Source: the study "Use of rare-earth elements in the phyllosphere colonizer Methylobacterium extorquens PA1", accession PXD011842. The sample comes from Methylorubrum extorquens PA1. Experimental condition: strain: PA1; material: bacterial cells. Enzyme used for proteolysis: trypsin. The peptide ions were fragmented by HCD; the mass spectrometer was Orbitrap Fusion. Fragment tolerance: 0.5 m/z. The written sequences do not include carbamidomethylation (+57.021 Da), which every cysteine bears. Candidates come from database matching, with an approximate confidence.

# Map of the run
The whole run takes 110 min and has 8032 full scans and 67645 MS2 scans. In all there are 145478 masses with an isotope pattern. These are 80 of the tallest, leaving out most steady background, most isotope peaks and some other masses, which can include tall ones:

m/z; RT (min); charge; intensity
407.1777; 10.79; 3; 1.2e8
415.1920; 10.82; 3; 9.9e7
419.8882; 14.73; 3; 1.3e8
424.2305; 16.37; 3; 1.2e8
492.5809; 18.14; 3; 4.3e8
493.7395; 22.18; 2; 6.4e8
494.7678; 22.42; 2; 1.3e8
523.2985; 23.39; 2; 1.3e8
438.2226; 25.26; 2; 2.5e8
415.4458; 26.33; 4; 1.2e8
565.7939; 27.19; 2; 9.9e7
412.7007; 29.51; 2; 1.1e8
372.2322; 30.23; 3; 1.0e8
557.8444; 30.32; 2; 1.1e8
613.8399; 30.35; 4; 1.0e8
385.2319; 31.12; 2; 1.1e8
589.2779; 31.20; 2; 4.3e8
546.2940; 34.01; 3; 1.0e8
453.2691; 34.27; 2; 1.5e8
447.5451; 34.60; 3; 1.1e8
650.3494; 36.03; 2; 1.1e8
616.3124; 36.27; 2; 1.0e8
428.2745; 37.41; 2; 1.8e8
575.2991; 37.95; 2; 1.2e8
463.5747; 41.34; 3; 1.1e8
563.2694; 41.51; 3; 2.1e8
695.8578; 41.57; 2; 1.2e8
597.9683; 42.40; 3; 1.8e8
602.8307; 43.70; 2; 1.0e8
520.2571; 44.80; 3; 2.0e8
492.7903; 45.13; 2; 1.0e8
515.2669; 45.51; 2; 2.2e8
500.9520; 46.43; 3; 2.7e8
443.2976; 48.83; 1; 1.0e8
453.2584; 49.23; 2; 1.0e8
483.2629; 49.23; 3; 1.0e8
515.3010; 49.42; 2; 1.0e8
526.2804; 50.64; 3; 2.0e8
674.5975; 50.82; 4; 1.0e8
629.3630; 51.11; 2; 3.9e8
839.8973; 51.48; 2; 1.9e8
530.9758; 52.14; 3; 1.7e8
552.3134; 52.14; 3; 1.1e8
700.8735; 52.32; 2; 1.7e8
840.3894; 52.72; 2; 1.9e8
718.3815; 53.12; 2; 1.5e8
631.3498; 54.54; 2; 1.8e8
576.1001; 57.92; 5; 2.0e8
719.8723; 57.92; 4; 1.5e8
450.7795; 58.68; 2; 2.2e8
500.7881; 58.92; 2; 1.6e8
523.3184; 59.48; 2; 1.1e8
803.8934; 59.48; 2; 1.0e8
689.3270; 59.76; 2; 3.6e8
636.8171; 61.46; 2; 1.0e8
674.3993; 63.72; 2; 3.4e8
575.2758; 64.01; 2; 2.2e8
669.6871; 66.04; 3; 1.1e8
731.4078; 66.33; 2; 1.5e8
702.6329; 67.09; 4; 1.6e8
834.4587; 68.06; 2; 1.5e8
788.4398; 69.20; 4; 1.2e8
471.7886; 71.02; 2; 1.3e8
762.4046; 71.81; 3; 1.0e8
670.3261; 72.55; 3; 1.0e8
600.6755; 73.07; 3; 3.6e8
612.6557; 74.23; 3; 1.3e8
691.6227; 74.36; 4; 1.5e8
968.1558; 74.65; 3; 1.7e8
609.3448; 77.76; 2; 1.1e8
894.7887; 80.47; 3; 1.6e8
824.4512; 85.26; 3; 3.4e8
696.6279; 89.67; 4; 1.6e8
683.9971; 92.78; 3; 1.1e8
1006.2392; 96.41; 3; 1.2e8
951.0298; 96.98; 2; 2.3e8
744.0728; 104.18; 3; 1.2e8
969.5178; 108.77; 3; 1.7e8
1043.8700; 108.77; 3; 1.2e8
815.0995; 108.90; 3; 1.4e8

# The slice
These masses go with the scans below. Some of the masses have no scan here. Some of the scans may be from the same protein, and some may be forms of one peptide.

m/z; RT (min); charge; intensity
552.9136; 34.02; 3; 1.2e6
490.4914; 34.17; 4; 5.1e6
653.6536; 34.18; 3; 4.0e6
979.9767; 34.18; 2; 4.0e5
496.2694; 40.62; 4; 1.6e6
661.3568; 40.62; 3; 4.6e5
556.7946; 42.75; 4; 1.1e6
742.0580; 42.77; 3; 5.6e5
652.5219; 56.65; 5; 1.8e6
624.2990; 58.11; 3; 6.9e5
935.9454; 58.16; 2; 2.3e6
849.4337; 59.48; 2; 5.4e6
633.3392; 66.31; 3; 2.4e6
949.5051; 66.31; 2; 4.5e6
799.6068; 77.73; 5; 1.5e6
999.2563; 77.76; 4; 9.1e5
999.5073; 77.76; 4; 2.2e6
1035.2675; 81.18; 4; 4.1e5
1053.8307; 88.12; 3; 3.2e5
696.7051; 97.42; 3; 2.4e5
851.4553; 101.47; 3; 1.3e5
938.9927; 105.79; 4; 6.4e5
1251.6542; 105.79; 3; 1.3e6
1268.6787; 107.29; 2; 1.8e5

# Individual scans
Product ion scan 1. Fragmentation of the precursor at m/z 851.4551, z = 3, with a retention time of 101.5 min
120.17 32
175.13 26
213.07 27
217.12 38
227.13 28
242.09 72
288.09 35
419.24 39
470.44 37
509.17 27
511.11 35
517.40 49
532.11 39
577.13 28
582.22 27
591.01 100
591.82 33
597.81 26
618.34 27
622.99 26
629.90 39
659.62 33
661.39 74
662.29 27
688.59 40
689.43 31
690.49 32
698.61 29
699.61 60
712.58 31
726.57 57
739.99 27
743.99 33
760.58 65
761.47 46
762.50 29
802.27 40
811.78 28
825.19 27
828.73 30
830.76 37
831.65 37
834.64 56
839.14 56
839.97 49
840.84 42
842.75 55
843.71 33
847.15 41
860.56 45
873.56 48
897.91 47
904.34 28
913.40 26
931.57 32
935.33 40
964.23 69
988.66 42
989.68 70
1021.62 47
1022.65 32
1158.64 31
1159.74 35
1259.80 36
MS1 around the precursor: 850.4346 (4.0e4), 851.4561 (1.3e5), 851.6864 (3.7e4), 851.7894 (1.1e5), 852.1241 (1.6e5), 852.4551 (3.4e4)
Leading candidate: LQVEHPVTEM[Oxidation]ITGLDLVELMIR
Est. probability: 0.99
Protein: propionyl-CoA carboxylase (Mchl_3221, B7KT29, Methylorubrum extorquens)
Assigned peaks: b10++ (591.01), y5 (661.39), b2 (242.09), y6 or y13++ (760.58), b13++ (726.57), b9++ (517.40), y7 (873.56), y8 (988.66), y4 (532.11), y3 (419.24), b4 (470.44), y11 (1259.80), y2 (288.09), y10 (1158.64), b8 (904.34), y5 M+1 (662.29), y14++ (825.19), y1 (175.13)

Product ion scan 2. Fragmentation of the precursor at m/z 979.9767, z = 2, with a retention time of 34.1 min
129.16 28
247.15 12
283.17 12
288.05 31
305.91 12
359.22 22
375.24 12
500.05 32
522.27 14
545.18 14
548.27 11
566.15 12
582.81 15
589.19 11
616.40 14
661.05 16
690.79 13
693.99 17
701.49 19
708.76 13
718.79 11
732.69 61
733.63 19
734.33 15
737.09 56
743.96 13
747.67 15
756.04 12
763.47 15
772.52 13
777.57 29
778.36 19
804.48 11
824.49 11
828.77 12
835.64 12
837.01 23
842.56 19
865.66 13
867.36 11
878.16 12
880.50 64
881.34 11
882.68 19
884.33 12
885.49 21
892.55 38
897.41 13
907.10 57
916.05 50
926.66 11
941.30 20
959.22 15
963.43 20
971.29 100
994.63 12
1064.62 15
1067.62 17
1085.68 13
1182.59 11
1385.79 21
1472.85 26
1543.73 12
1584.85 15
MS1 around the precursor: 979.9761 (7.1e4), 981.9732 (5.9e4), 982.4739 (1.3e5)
Leading candidate: AKSEASSSFGDDRVFVEK
Est. probability: 0.98
Protein: propionyl-CoA carboxylase (Mchl_3221, B7KT29, Methylorubrum extorquens)
Assigned peaks: prec-H2O++ (971.29), y16++ (880.50), b17++ (907.10), y13++ (737.09), y7 (892.55), y6 (777.57), y1-H2O (129.16), y13 (1472.85), y15++ (837.01), y12 (1385.79), b16++ (842.56), b11 (1067.62), y9 (1064.62), b15 (1584.85), y4 (522.27), y14++ (772.52), y3 (375.24), y14 (1543.73), b12 (1182.59)

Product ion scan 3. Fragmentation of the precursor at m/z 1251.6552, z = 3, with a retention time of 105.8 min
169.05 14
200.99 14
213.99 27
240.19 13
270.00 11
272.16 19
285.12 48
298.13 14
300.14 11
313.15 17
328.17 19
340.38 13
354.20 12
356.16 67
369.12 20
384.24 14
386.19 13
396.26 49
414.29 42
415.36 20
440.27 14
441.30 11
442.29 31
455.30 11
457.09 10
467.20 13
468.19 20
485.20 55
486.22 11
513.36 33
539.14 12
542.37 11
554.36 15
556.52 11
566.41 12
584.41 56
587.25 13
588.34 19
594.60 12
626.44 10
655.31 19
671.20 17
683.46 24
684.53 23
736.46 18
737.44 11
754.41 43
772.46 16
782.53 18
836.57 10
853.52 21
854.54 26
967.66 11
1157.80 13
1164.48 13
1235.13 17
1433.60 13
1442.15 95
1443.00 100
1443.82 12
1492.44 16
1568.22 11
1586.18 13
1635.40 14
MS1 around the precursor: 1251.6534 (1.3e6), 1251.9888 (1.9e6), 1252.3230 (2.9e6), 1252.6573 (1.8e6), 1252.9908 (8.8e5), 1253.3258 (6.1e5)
Leading candidate: AAAAAEVSTVPGFLGVIESPEHAVTIADEIGYPVMIK
Est. probability: 0.90
Protein: propionyl-CoA carboxylase (Mchl_3221, B7KT29, Methylorubrum extorquens) (or a close relative)
Assigned peaks: y27++ (1442.15), b5 (356.16), b7 (584.41), b6 (485.20), b4 (285.12), b9-H2O (754.41), b12++ (513.36), b3 (213.99), b10-H2O (853.52), a5 (328.17), y23++ (1235.13), b8 (671.20), b9 (772.46), y5 (587.25), b6-H2O (467.20), y10 (1164.48), b7-H2O (566.41), b6 M+1 (486.22)

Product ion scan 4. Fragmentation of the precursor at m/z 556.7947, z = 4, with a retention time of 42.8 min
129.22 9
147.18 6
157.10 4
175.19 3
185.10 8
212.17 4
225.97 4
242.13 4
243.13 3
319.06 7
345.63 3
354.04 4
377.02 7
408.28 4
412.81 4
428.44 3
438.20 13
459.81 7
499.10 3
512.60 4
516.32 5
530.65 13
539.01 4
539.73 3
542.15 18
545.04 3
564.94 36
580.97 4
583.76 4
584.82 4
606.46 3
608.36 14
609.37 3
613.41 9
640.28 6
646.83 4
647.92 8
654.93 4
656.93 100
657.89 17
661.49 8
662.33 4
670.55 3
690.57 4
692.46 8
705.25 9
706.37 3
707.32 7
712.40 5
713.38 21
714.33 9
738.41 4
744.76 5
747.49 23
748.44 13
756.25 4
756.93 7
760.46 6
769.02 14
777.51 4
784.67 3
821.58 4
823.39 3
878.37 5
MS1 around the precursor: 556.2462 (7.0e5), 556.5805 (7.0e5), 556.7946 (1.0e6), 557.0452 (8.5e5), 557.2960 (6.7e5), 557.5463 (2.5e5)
Leading candidate: NQKVIEEAPSPLLDEETRR
Est. probability: 0.99
Protein: propionyl-CoA carboxylase (Mchl_3221, B7KT29, Methylorubrum extorquens)
Assigned peaks: y11++ (656.93), y9++ (564.94), y14-H2O+++ (542.15), y10++ (608.36), y11+++ (438.20), y12++ (692.46), y17+++ (661.49), y13++ (756.93), b6 (712.40), y14++ (821.58), y1 (175.19)

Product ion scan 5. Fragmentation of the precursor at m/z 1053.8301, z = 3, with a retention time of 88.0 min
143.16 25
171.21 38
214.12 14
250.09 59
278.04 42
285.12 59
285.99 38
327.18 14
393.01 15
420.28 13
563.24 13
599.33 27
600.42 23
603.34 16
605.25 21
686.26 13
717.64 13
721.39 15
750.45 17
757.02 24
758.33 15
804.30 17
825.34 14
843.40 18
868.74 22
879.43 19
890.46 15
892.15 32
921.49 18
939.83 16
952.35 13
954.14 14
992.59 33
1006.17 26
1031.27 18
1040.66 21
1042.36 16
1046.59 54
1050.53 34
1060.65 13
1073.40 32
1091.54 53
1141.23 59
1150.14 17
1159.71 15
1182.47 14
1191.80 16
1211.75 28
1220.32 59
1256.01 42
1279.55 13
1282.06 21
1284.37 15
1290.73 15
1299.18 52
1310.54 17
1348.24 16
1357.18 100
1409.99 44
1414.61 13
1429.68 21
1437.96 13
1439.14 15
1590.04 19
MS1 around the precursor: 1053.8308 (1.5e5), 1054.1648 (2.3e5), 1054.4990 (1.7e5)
Leading candidate: AVNYDSAGTVEFVAGQDKSFYFLEMNTR
Est. probability: 0.90
Protein: propionyl-CoA carboxylase (Mchl_3221, B7KT29, Methylorubrum extorquens)
Assigned peaks: b3 (285.12), y19++ (1141.23), y21++ or y9 (1220.32), y18++ (1091.54), y23++ (1299.18), y22++ or b23++ (1256.01), b2 (171.21), y8 (1073.40), a2 or b3++ (143.16), y14++ (868.74), b9 (879.43), y20++ (1191.80), b7 (721.39), y20-H2O++ (1182.47), y25++ (1437.96), b5 (563.24)

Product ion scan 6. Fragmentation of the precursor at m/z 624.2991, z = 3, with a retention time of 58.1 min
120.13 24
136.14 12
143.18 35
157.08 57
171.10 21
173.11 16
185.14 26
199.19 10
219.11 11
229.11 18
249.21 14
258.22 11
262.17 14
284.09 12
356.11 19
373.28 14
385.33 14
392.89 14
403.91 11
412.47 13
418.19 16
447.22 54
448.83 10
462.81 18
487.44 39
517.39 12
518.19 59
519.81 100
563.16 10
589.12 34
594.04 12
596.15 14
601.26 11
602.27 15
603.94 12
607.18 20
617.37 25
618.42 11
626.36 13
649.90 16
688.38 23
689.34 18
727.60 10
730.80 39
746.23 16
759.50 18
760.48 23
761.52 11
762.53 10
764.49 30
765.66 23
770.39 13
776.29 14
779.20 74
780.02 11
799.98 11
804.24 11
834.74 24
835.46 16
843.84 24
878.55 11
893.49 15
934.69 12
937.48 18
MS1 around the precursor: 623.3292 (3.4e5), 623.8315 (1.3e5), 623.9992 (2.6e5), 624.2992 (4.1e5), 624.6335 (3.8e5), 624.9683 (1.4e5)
Leading candidate: AVNYDSAGTVEFVAGQDK
Est. probability: 0.99
Protein: propionyl-CoA carboxylase (Mchl_3221, B7KT29, Methylorubrum extorquens)
Assigned peaks: y5 (518.19), y4 (447.22), a2 (143.18), y7 (764.49), y6 (617.37), imm F (120.13), b2 (171.10), y8 (893.49), y2 (262.17), imm Y (136.14), y6 M+1 (618.42), b5 (563.16)

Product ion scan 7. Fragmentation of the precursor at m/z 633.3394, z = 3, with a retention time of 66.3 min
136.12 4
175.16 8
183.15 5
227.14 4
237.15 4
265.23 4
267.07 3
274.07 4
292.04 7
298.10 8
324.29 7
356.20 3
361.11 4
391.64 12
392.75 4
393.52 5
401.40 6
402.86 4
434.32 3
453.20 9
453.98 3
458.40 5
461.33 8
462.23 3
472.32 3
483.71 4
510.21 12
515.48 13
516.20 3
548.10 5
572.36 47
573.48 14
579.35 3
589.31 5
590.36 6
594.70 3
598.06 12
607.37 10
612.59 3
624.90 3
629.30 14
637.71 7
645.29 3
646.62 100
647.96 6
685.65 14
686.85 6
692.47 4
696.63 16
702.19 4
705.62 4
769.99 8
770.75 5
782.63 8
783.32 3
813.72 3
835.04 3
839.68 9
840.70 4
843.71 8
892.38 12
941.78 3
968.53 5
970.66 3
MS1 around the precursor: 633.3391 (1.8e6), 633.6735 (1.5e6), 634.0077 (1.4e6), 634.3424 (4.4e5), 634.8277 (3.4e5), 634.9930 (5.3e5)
Leading candidate: LTTYQPPEEGPLGGAIVR
Est. probability: 0.99
Protein: propionyl-CoA carboxylase (Mchl_3221, B7KT29, Methylorubrum extorquens)
Assigned peaks: y13++ (646.62), y6 (572.36), y7 (685.65), y6 M+1 (573.48), y5 (515.48), y12++ (598.06), b5 or b11++ (607.37), y9 (839.68), b4-H2O (461.33), y1 (175.16), y8 (782.63), b5-NH3 (590.36), y4 (458.40), y10 (968.53), imm Y (136.12), y9 M+1 (840.70), b4-H2O M+1 (462.23)

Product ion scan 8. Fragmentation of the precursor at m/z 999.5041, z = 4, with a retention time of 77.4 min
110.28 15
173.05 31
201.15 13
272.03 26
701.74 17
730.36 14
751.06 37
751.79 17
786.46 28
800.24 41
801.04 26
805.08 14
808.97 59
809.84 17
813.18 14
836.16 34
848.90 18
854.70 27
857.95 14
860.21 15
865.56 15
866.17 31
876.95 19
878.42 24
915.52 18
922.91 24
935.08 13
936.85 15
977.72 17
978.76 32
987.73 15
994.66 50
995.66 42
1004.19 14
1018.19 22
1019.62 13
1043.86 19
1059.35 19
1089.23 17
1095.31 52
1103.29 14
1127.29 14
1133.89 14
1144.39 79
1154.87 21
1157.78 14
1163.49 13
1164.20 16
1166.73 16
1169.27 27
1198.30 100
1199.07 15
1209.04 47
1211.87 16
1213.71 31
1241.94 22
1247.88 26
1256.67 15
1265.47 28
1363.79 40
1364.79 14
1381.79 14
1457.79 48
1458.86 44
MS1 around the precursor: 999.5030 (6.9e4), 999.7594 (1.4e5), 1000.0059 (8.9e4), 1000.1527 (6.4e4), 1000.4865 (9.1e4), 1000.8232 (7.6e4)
Leading candidate: TVAVYSDADRDAVHVAMADEAVHIGPAPAAQ[Deamidated]SYLLIEK
Est. probability: 0.45
Alternative assignments: TVAVYSDADRDAVHVAMADEAVHIGPAPAAQSYLLIEK at M+1 0.35
Protein: propionyl-CoA carboxylase (Mchl_3221, B7KT29, Methylorubrum extorquens)
Assigned peaks for the first candidate: b22++ (1144.39), b23+++ (808.97), y8 (994.66), y34+++ (1209.04), y14 (1458.86), b13 (1363.79), b14++ (751.06), b16++ (836.16), y15++ (786.46), y25+++ (878.42), b20++ (1059.35), b29+++ or y8-NH3 (977.72), y13++ (701.74), y7 (865.56), imm H (110.28), b27++ (1381.79), b21+++ or y14++ (730.36), b13 M+1 (1364.79), y22++ (1163.49), y27+++ (935.08), b2 (201.15)

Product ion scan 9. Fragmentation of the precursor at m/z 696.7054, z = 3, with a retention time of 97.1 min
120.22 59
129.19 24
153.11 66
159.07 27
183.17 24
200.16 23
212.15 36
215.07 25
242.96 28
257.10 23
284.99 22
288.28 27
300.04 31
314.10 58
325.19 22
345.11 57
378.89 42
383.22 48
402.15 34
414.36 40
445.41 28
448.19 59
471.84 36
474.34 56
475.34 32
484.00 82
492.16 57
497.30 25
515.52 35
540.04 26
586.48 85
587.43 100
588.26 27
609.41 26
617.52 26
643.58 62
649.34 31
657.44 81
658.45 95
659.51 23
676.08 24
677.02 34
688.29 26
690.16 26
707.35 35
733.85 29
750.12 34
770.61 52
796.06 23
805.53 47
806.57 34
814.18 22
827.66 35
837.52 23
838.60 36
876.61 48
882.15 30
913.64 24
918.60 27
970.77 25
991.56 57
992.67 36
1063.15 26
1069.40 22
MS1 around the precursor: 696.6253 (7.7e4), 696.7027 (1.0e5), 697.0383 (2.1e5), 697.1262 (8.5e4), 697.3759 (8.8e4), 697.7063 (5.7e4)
Leading candidate: LEAIDAQATALDAFAIEGIR
Est. probability: 0.99
Protein: propionyl-CoA carboxylase (Mchl_3221, B7KT29, Methylorubrum extorquens)
Assigned peaks: y5 (587.43), y6 (658.45), b10-H2O++ (484.00), imm F (120.22), b3 (314.10), y9 (991.56), y4 (474.34), y8 (876.61), y7 (805.53), y9 M+1 (992.67), y5 M+1 (588.26), y2 (288.28), b9 (913.64), y6 M+1 (659.51)

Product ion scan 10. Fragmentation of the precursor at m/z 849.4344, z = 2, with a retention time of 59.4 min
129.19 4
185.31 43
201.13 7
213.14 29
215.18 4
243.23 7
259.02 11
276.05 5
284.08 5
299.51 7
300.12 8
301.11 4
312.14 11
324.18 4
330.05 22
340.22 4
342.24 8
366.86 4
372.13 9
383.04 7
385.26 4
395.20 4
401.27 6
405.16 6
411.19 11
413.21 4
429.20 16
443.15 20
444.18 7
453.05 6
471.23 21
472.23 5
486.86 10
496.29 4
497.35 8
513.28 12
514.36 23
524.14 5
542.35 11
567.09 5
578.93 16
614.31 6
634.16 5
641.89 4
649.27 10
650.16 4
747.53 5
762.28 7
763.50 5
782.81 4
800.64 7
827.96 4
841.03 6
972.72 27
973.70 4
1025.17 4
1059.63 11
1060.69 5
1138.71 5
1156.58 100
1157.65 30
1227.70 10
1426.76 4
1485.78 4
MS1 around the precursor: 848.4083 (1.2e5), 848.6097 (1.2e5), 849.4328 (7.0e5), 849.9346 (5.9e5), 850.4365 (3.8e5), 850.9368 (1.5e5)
Leading candidate: VIEEAPSPLLDEETR
Est. probability: 0.99
Protein: propionyl-CoA carboxylase (Mchl_3221, B7KT29, Methylorubrum extorquens)
Assigned peaks: y10 (1156.58), a2 (185.31), y10 M+1 (1157.65), b2 (213.14), y8 (972.72), a5 (514.36), b4 (471.23), a4 (443.15), y7-H2O++ (429.20), y10++ (578.93), y9 (1059.63), b5 (542.35), y11 (1227.70), y5 (649.27), y8++ (486.86), b3 (342.24), y6 (762.28), y3 (405.16), y11++ (614.31), b4 M+1 (472.23), y10-H2O (1138.71), y9 M+1 (1060.69), y8 M+1 (973.70), y13 (1485.78), b3-H2O (324.18), y5 M+1 (650.16)

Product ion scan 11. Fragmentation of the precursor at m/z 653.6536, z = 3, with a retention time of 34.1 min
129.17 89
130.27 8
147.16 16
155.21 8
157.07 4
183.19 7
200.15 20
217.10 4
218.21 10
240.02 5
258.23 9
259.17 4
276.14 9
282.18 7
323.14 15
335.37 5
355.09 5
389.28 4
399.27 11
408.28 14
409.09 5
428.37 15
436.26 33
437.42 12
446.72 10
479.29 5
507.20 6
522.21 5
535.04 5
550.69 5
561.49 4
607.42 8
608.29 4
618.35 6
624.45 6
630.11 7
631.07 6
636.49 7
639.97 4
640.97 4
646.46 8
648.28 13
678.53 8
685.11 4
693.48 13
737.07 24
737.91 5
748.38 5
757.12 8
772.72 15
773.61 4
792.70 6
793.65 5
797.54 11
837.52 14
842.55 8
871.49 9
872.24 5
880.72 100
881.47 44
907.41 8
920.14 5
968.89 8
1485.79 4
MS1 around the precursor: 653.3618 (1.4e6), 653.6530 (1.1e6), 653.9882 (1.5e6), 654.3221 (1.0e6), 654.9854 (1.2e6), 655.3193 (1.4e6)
The same neutral mass as scan 2, in a different charge state and at about the same time. Shared peaks include scan 2's b16++, b17++, y4, y13++, y14++ and y16++.
Leading candidate: AKSEASSSFGDDRVFVEK
Est. probability: 0.99
Protein: propionyl-CoA carboxylase (Mchl_3221, B7KT29, Methylorubrum extorquens)
Assigned peaks: y16++ (880.72), y1-H2O (129.17), y13++ (737.07), b2 (200.15), y1 (147.16), y14++ (772.72), y12++ (693.48), b4-NH3 (399.27), y7++ (446.72), y2-H2O (258.23), y2 (276.14), y16-H2O++ (871.49), b17++ (907.41), b16++ (842.55), b2-NH3 (183.19), y17+++ (630.11), y4 (522.21), b8 (748.38), y11-H2O++ (640.97), y6++ (389.28)

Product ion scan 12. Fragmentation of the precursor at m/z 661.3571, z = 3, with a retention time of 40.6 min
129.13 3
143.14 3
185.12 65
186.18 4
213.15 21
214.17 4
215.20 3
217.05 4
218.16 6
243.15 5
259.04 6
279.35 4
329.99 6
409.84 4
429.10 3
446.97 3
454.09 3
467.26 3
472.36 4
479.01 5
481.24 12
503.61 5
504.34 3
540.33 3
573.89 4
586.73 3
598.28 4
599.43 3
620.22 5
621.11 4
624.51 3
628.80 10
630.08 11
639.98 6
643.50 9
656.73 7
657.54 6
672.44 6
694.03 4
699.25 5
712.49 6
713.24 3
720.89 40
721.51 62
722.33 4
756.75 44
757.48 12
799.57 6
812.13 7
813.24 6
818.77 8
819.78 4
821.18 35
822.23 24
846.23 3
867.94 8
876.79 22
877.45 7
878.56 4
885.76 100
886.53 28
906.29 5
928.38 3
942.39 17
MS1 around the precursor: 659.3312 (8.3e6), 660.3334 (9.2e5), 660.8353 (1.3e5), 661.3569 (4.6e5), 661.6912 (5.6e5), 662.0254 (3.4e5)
Relative to scan 10, the neutral mass is about 284.20 Da heavier. Recurring here: scan 10's b2. Shifted by that mass, divided by the ion's charge: that scan's y8++ to 628.80 (y10++ here), y10++ to 720.89 (y12++ here), y11++ to 756.75 (y13++ here).
Leading candidate: VIEEAPSPLLDEETRRK
Est. probability: 0.99
Protein: propionyl-CoA carboxylase (Mchl_3221, B7KT29, Methylorubrum extorquens)
Assigned peaks: y15++ (885.76), a2 (185.12), y13++ (756.75), y12++ (720.89), y14++ (821.18), y15-H2O++ or y15-NH3++ (876.79), b2 (213.15), y16++ (942.39), y12+++ (481.24), y10++ (628.80), y1-H2O (129.13)

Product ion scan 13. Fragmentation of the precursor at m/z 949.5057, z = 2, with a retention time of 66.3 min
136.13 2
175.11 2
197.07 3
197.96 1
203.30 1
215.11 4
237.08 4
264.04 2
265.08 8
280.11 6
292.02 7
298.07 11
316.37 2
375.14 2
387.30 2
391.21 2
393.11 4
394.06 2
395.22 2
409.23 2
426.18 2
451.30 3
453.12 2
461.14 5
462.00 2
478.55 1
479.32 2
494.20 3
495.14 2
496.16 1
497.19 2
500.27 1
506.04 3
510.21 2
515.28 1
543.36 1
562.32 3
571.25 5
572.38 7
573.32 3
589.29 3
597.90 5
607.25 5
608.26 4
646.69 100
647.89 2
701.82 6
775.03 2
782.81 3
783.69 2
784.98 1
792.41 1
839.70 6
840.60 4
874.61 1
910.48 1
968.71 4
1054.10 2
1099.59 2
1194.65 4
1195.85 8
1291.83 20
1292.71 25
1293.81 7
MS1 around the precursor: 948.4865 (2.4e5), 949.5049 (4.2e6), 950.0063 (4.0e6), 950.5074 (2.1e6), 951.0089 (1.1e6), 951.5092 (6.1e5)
Same neutral mass as scan 7, at another charge and at about the same time. The peaks in common include that scan's y6, y9, y10, y12++ and y13++.
Leading candidate: LTTYQPPEEGPLGGAIVR
Est. probability: 0.99
Protein: propionyl-CoA carboxylase (Mchl_3221, B7KT29, Methylorubrum extorquens)
Assigned peaks: y13++ (646.69), y13 (1291.83), b3-H2O (298.07), y6 (572.38), y9 (839.70), b5 (607.25), y12++ (597.90), b4-H2O (461.14), y9 M+1 (840.60), b2 (215.11), y12 (1194.65), y10 (968.71), a4 (451.30), y6 M+1 (573.32), b2-H2O (197.07), b5-H2O (589.29), imm Y (136.13), y3 (387.30), b4-H2O M+1 (462.00)

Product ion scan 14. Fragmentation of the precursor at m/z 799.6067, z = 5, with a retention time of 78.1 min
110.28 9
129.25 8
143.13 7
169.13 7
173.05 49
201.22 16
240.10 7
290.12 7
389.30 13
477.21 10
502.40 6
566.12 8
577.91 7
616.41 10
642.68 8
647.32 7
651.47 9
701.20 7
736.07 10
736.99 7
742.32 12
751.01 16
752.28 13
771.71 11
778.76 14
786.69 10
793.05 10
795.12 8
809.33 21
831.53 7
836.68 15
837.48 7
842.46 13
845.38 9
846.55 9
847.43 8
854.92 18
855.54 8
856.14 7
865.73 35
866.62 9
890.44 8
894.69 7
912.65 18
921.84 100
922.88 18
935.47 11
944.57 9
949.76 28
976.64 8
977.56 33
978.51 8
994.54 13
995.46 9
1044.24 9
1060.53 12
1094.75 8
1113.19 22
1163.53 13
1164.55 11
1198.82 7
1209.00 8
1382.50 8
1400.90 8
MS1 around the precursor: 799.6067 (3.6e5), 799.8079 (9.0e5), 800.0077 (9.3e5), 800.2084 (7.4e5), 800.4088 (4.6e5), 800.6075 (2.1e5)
Leading candidate: TVAVYSDADRDAVHVAMADEAVHIGPAPAAQSYLLIEK
Est. probability: 0.90
Protein: propionyl-CoA carboxylase (Mchl_3221, B7KT29, Methylorubrum extorquens)
Assigned peaks: b27+++ (921.84), a2 (173.05), y7 (865.73), b29+++ (977.56), y16++ (854.92), b2 (201.22), b14++ (751.01), y6 (778.76), y3 (389.30), b19++ (994.54), y7 M+1 (866.62), b31+++ (1044.24), imm H (110.28), y13 (1400.90), y1-H2O (129.25), y8-NH3 (976.64), b21++ (1094.75), y34+++ (1209.00), y13++ (701.20), a9 (894.69), y4 (502.40)

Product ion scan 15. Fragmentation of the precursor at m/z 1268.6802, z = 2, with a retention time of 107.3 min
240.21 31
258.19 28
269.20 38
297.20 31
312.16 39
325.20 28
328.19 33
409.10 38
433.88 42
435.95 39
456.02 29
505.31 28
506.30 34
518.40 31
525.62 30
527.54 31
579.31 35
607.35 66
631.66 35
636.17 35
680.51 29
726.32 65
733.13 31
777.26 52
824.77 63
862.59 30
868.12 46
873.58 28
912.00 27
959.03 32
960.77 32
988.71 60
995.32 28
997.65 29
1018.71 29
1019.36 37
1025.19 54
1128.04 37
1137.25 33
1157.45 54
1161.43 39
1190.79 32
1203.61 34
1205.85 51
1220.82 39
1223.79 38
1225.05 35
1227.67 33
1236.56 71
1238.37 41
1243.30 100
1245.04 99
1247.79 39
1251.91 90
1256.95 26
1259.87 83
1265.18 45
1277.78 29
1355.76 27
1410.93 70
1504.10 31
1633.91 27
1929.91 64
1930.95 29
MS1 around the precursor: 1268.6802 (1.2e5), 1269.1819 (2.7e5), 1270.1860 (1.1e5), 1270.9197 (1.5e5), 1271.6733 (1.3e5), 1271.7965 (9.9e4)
Leading candidate: LQVEHPVTEMITGLDLVELMIR
Est. probability: 0.60
Protein: propionyl-CoA carboxylase (Mchl_3221, B7KT29, Methylorubrum extorquens), if the peptide is right
Assigned peaks: b5 (607.35), y17 (1929.91), y8 (988.71), y13 (1504.10), y17 M+1 (1930.95), b11 (1277.78), y7 (873.58), y12-NH3 (1355.76)

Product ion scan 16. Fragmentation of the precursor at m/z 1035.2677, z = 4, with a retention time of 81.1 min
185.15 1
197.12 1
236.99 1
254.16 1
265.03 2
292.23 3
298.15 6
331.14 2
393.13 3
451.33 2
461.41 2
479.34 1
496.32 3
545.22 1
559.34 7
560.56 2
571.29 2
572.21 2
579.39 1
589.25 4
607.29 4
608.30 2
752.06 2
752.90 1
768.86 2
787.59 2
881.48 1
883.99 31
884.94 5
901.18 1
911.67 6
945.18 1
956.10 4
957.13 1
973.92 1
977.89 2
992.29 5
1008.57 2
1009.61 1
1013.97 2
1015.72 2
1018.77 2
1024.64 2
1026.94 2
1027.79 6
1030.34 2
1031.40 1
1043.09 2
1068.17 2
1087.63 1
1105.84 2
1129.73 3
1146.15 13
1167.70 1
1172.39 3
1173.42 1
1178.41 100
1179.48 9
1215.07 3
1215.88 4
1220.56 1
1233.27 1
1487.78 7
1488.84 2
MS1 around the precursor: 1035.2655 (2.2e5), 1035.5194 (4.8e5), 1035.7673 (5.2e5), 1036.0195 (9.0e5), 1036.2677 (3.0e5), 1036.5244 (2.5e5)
Leading candidate: LTTYQPPEEGPLGGAIVRNDTGVEEGGEIAIHYDPMIAK
Est. probability: 0.90
Protein: propionyl-CoA carboxylase (Mchl_3221, B7KT29, Methylorubrum extorquens)
Assigned peaks: y34+++ (1178.41), y5 (559.34), b3-H2O (298.15), b5-H2O (589.25), b5 (607.29), b21++ (1105.84), y3 (331.14), b5 M+1 (608.30)

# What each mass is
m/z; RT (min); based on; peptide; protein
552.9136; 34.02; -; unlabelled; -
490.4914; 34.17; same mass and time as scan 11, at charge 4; AKSEASSSFGDDRVFVEK; propionyl-CoA carboxylase (B7KT29)
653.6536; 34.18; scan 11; AKSEASSSFGDDRVFVEK; propionyl-CoA carboxylase (B7KT29)
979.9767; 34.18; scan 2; AKSEASSSFGDDRVFVEK; propionyl-CoA carboxylase (B7KT29)
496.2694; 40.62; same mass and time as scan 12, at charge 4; VIEEAPSPLLDEETRRK; propionyl-CoA carboxylase (B7KT29)
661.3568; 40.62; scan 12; VIEEAPSPLLDEETRRK; propionyl-CoA carboxylase (B7KT29)
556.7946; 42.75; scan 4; NQKVIEEAPSPLLDEETRR; propionyl-CoA carboxylase (B7KT29)
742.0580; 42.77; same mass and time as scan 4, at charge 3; NQKVIEEAPSPLLDEETRR; propionyl-CoA carboxylase (B7KT29)
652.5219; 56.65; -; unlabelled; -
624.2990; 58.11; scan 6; AVNYDSAGTVEFVAGQDK; propionyl-CoA carboxylase (B7KT29)
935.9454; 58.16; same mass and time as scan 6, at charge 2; AVNYDSAGTVEFVAGQDK; propionyl-CoA carboxylase (B7KT29)
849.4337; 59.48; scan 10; VIEEAPSPLLDEETR; propionyl-CoA carboxylase (B7KT29)
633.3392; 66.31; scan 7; LTTYQPPEEGPLGGAIVR; propionyl-CoA carboxylase (B7KT29)
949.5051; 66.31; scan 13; LTTYQPPEEGPLGGAIVR; propionyl-CoA carboxylase (B7KT29)
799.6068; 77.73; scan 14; TVAVYSDADRDAVHVAMADEAVHIGPAPAAQSYLLIEK; propionyl-CoA carboxylase (B7KT29)
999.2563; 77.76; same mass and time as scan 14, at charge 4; TVAVYSDADRDAVHVAMADEAVHIGPAPAAQSYLLIEK; propionyl-CoA carboxylase (B7KT29)
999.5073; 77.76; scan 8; TVAVYSDADRDAVHVAMADEAVHIGPAPAAQ[Deamidated]SYLLIEK (uncertain); propionyl-CoA carboxylase (B7KT29)
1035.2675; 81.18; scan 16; LTTYQPPEEGPLGGAIVRNDTGVEEGGEIAIHYDPMIAK; propionyl-CoA carboxylase (B7KT29)
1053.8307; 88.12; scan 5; AVNYDSAGTVEFVAGQDKSFYFLEMNTR; propionyl-CoA carboxylase (B7KT29)
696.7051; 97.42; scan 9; LEAIDAQATALDAFAIEGIR; propionyl-CoA carboxylase (B7KT29)
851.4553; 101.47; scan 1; LQVEHPVTEM[Oxidation]ITGLDLVELMIR; propionyl-CoA carboxylase (B7KT29)
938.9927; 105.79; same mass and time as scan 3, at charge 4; AAAAAEVSTVPGFLGVIESPEHAVTIADEIGYPVMIK; propionyl-CoA carboxylase (B7KT29) (or a close relative)
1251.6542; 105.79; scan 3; AAAAAEVSTVPGFLGVIESPEHAVTIADEIGYPVMIK; propionyl-CoA carboxylase (B7KT29) (or a close relative)
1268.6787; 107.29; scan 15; LQVEHPVTEMITGLDLVELMIR (uncertain); propionyl-CoA carboxylase (B7KT29), if the peptide is right

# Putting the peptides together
- Scans 1, 2, 3, 4, 5, 6, 7, 8, 9, 10, 11, 12, 13, 14 and 16: 12 peptides of propionyl-CoA carboxylase (Mchl_3221, B7KT29, Methylorubrum extorquens). These scans cover residues 28-65, 122-158, 184-201, 235-254, 265-314, 355-393 and 402-421 of its 667 residues. 1 of the peptides could also come from a close relative. Scan 15 may belong here too.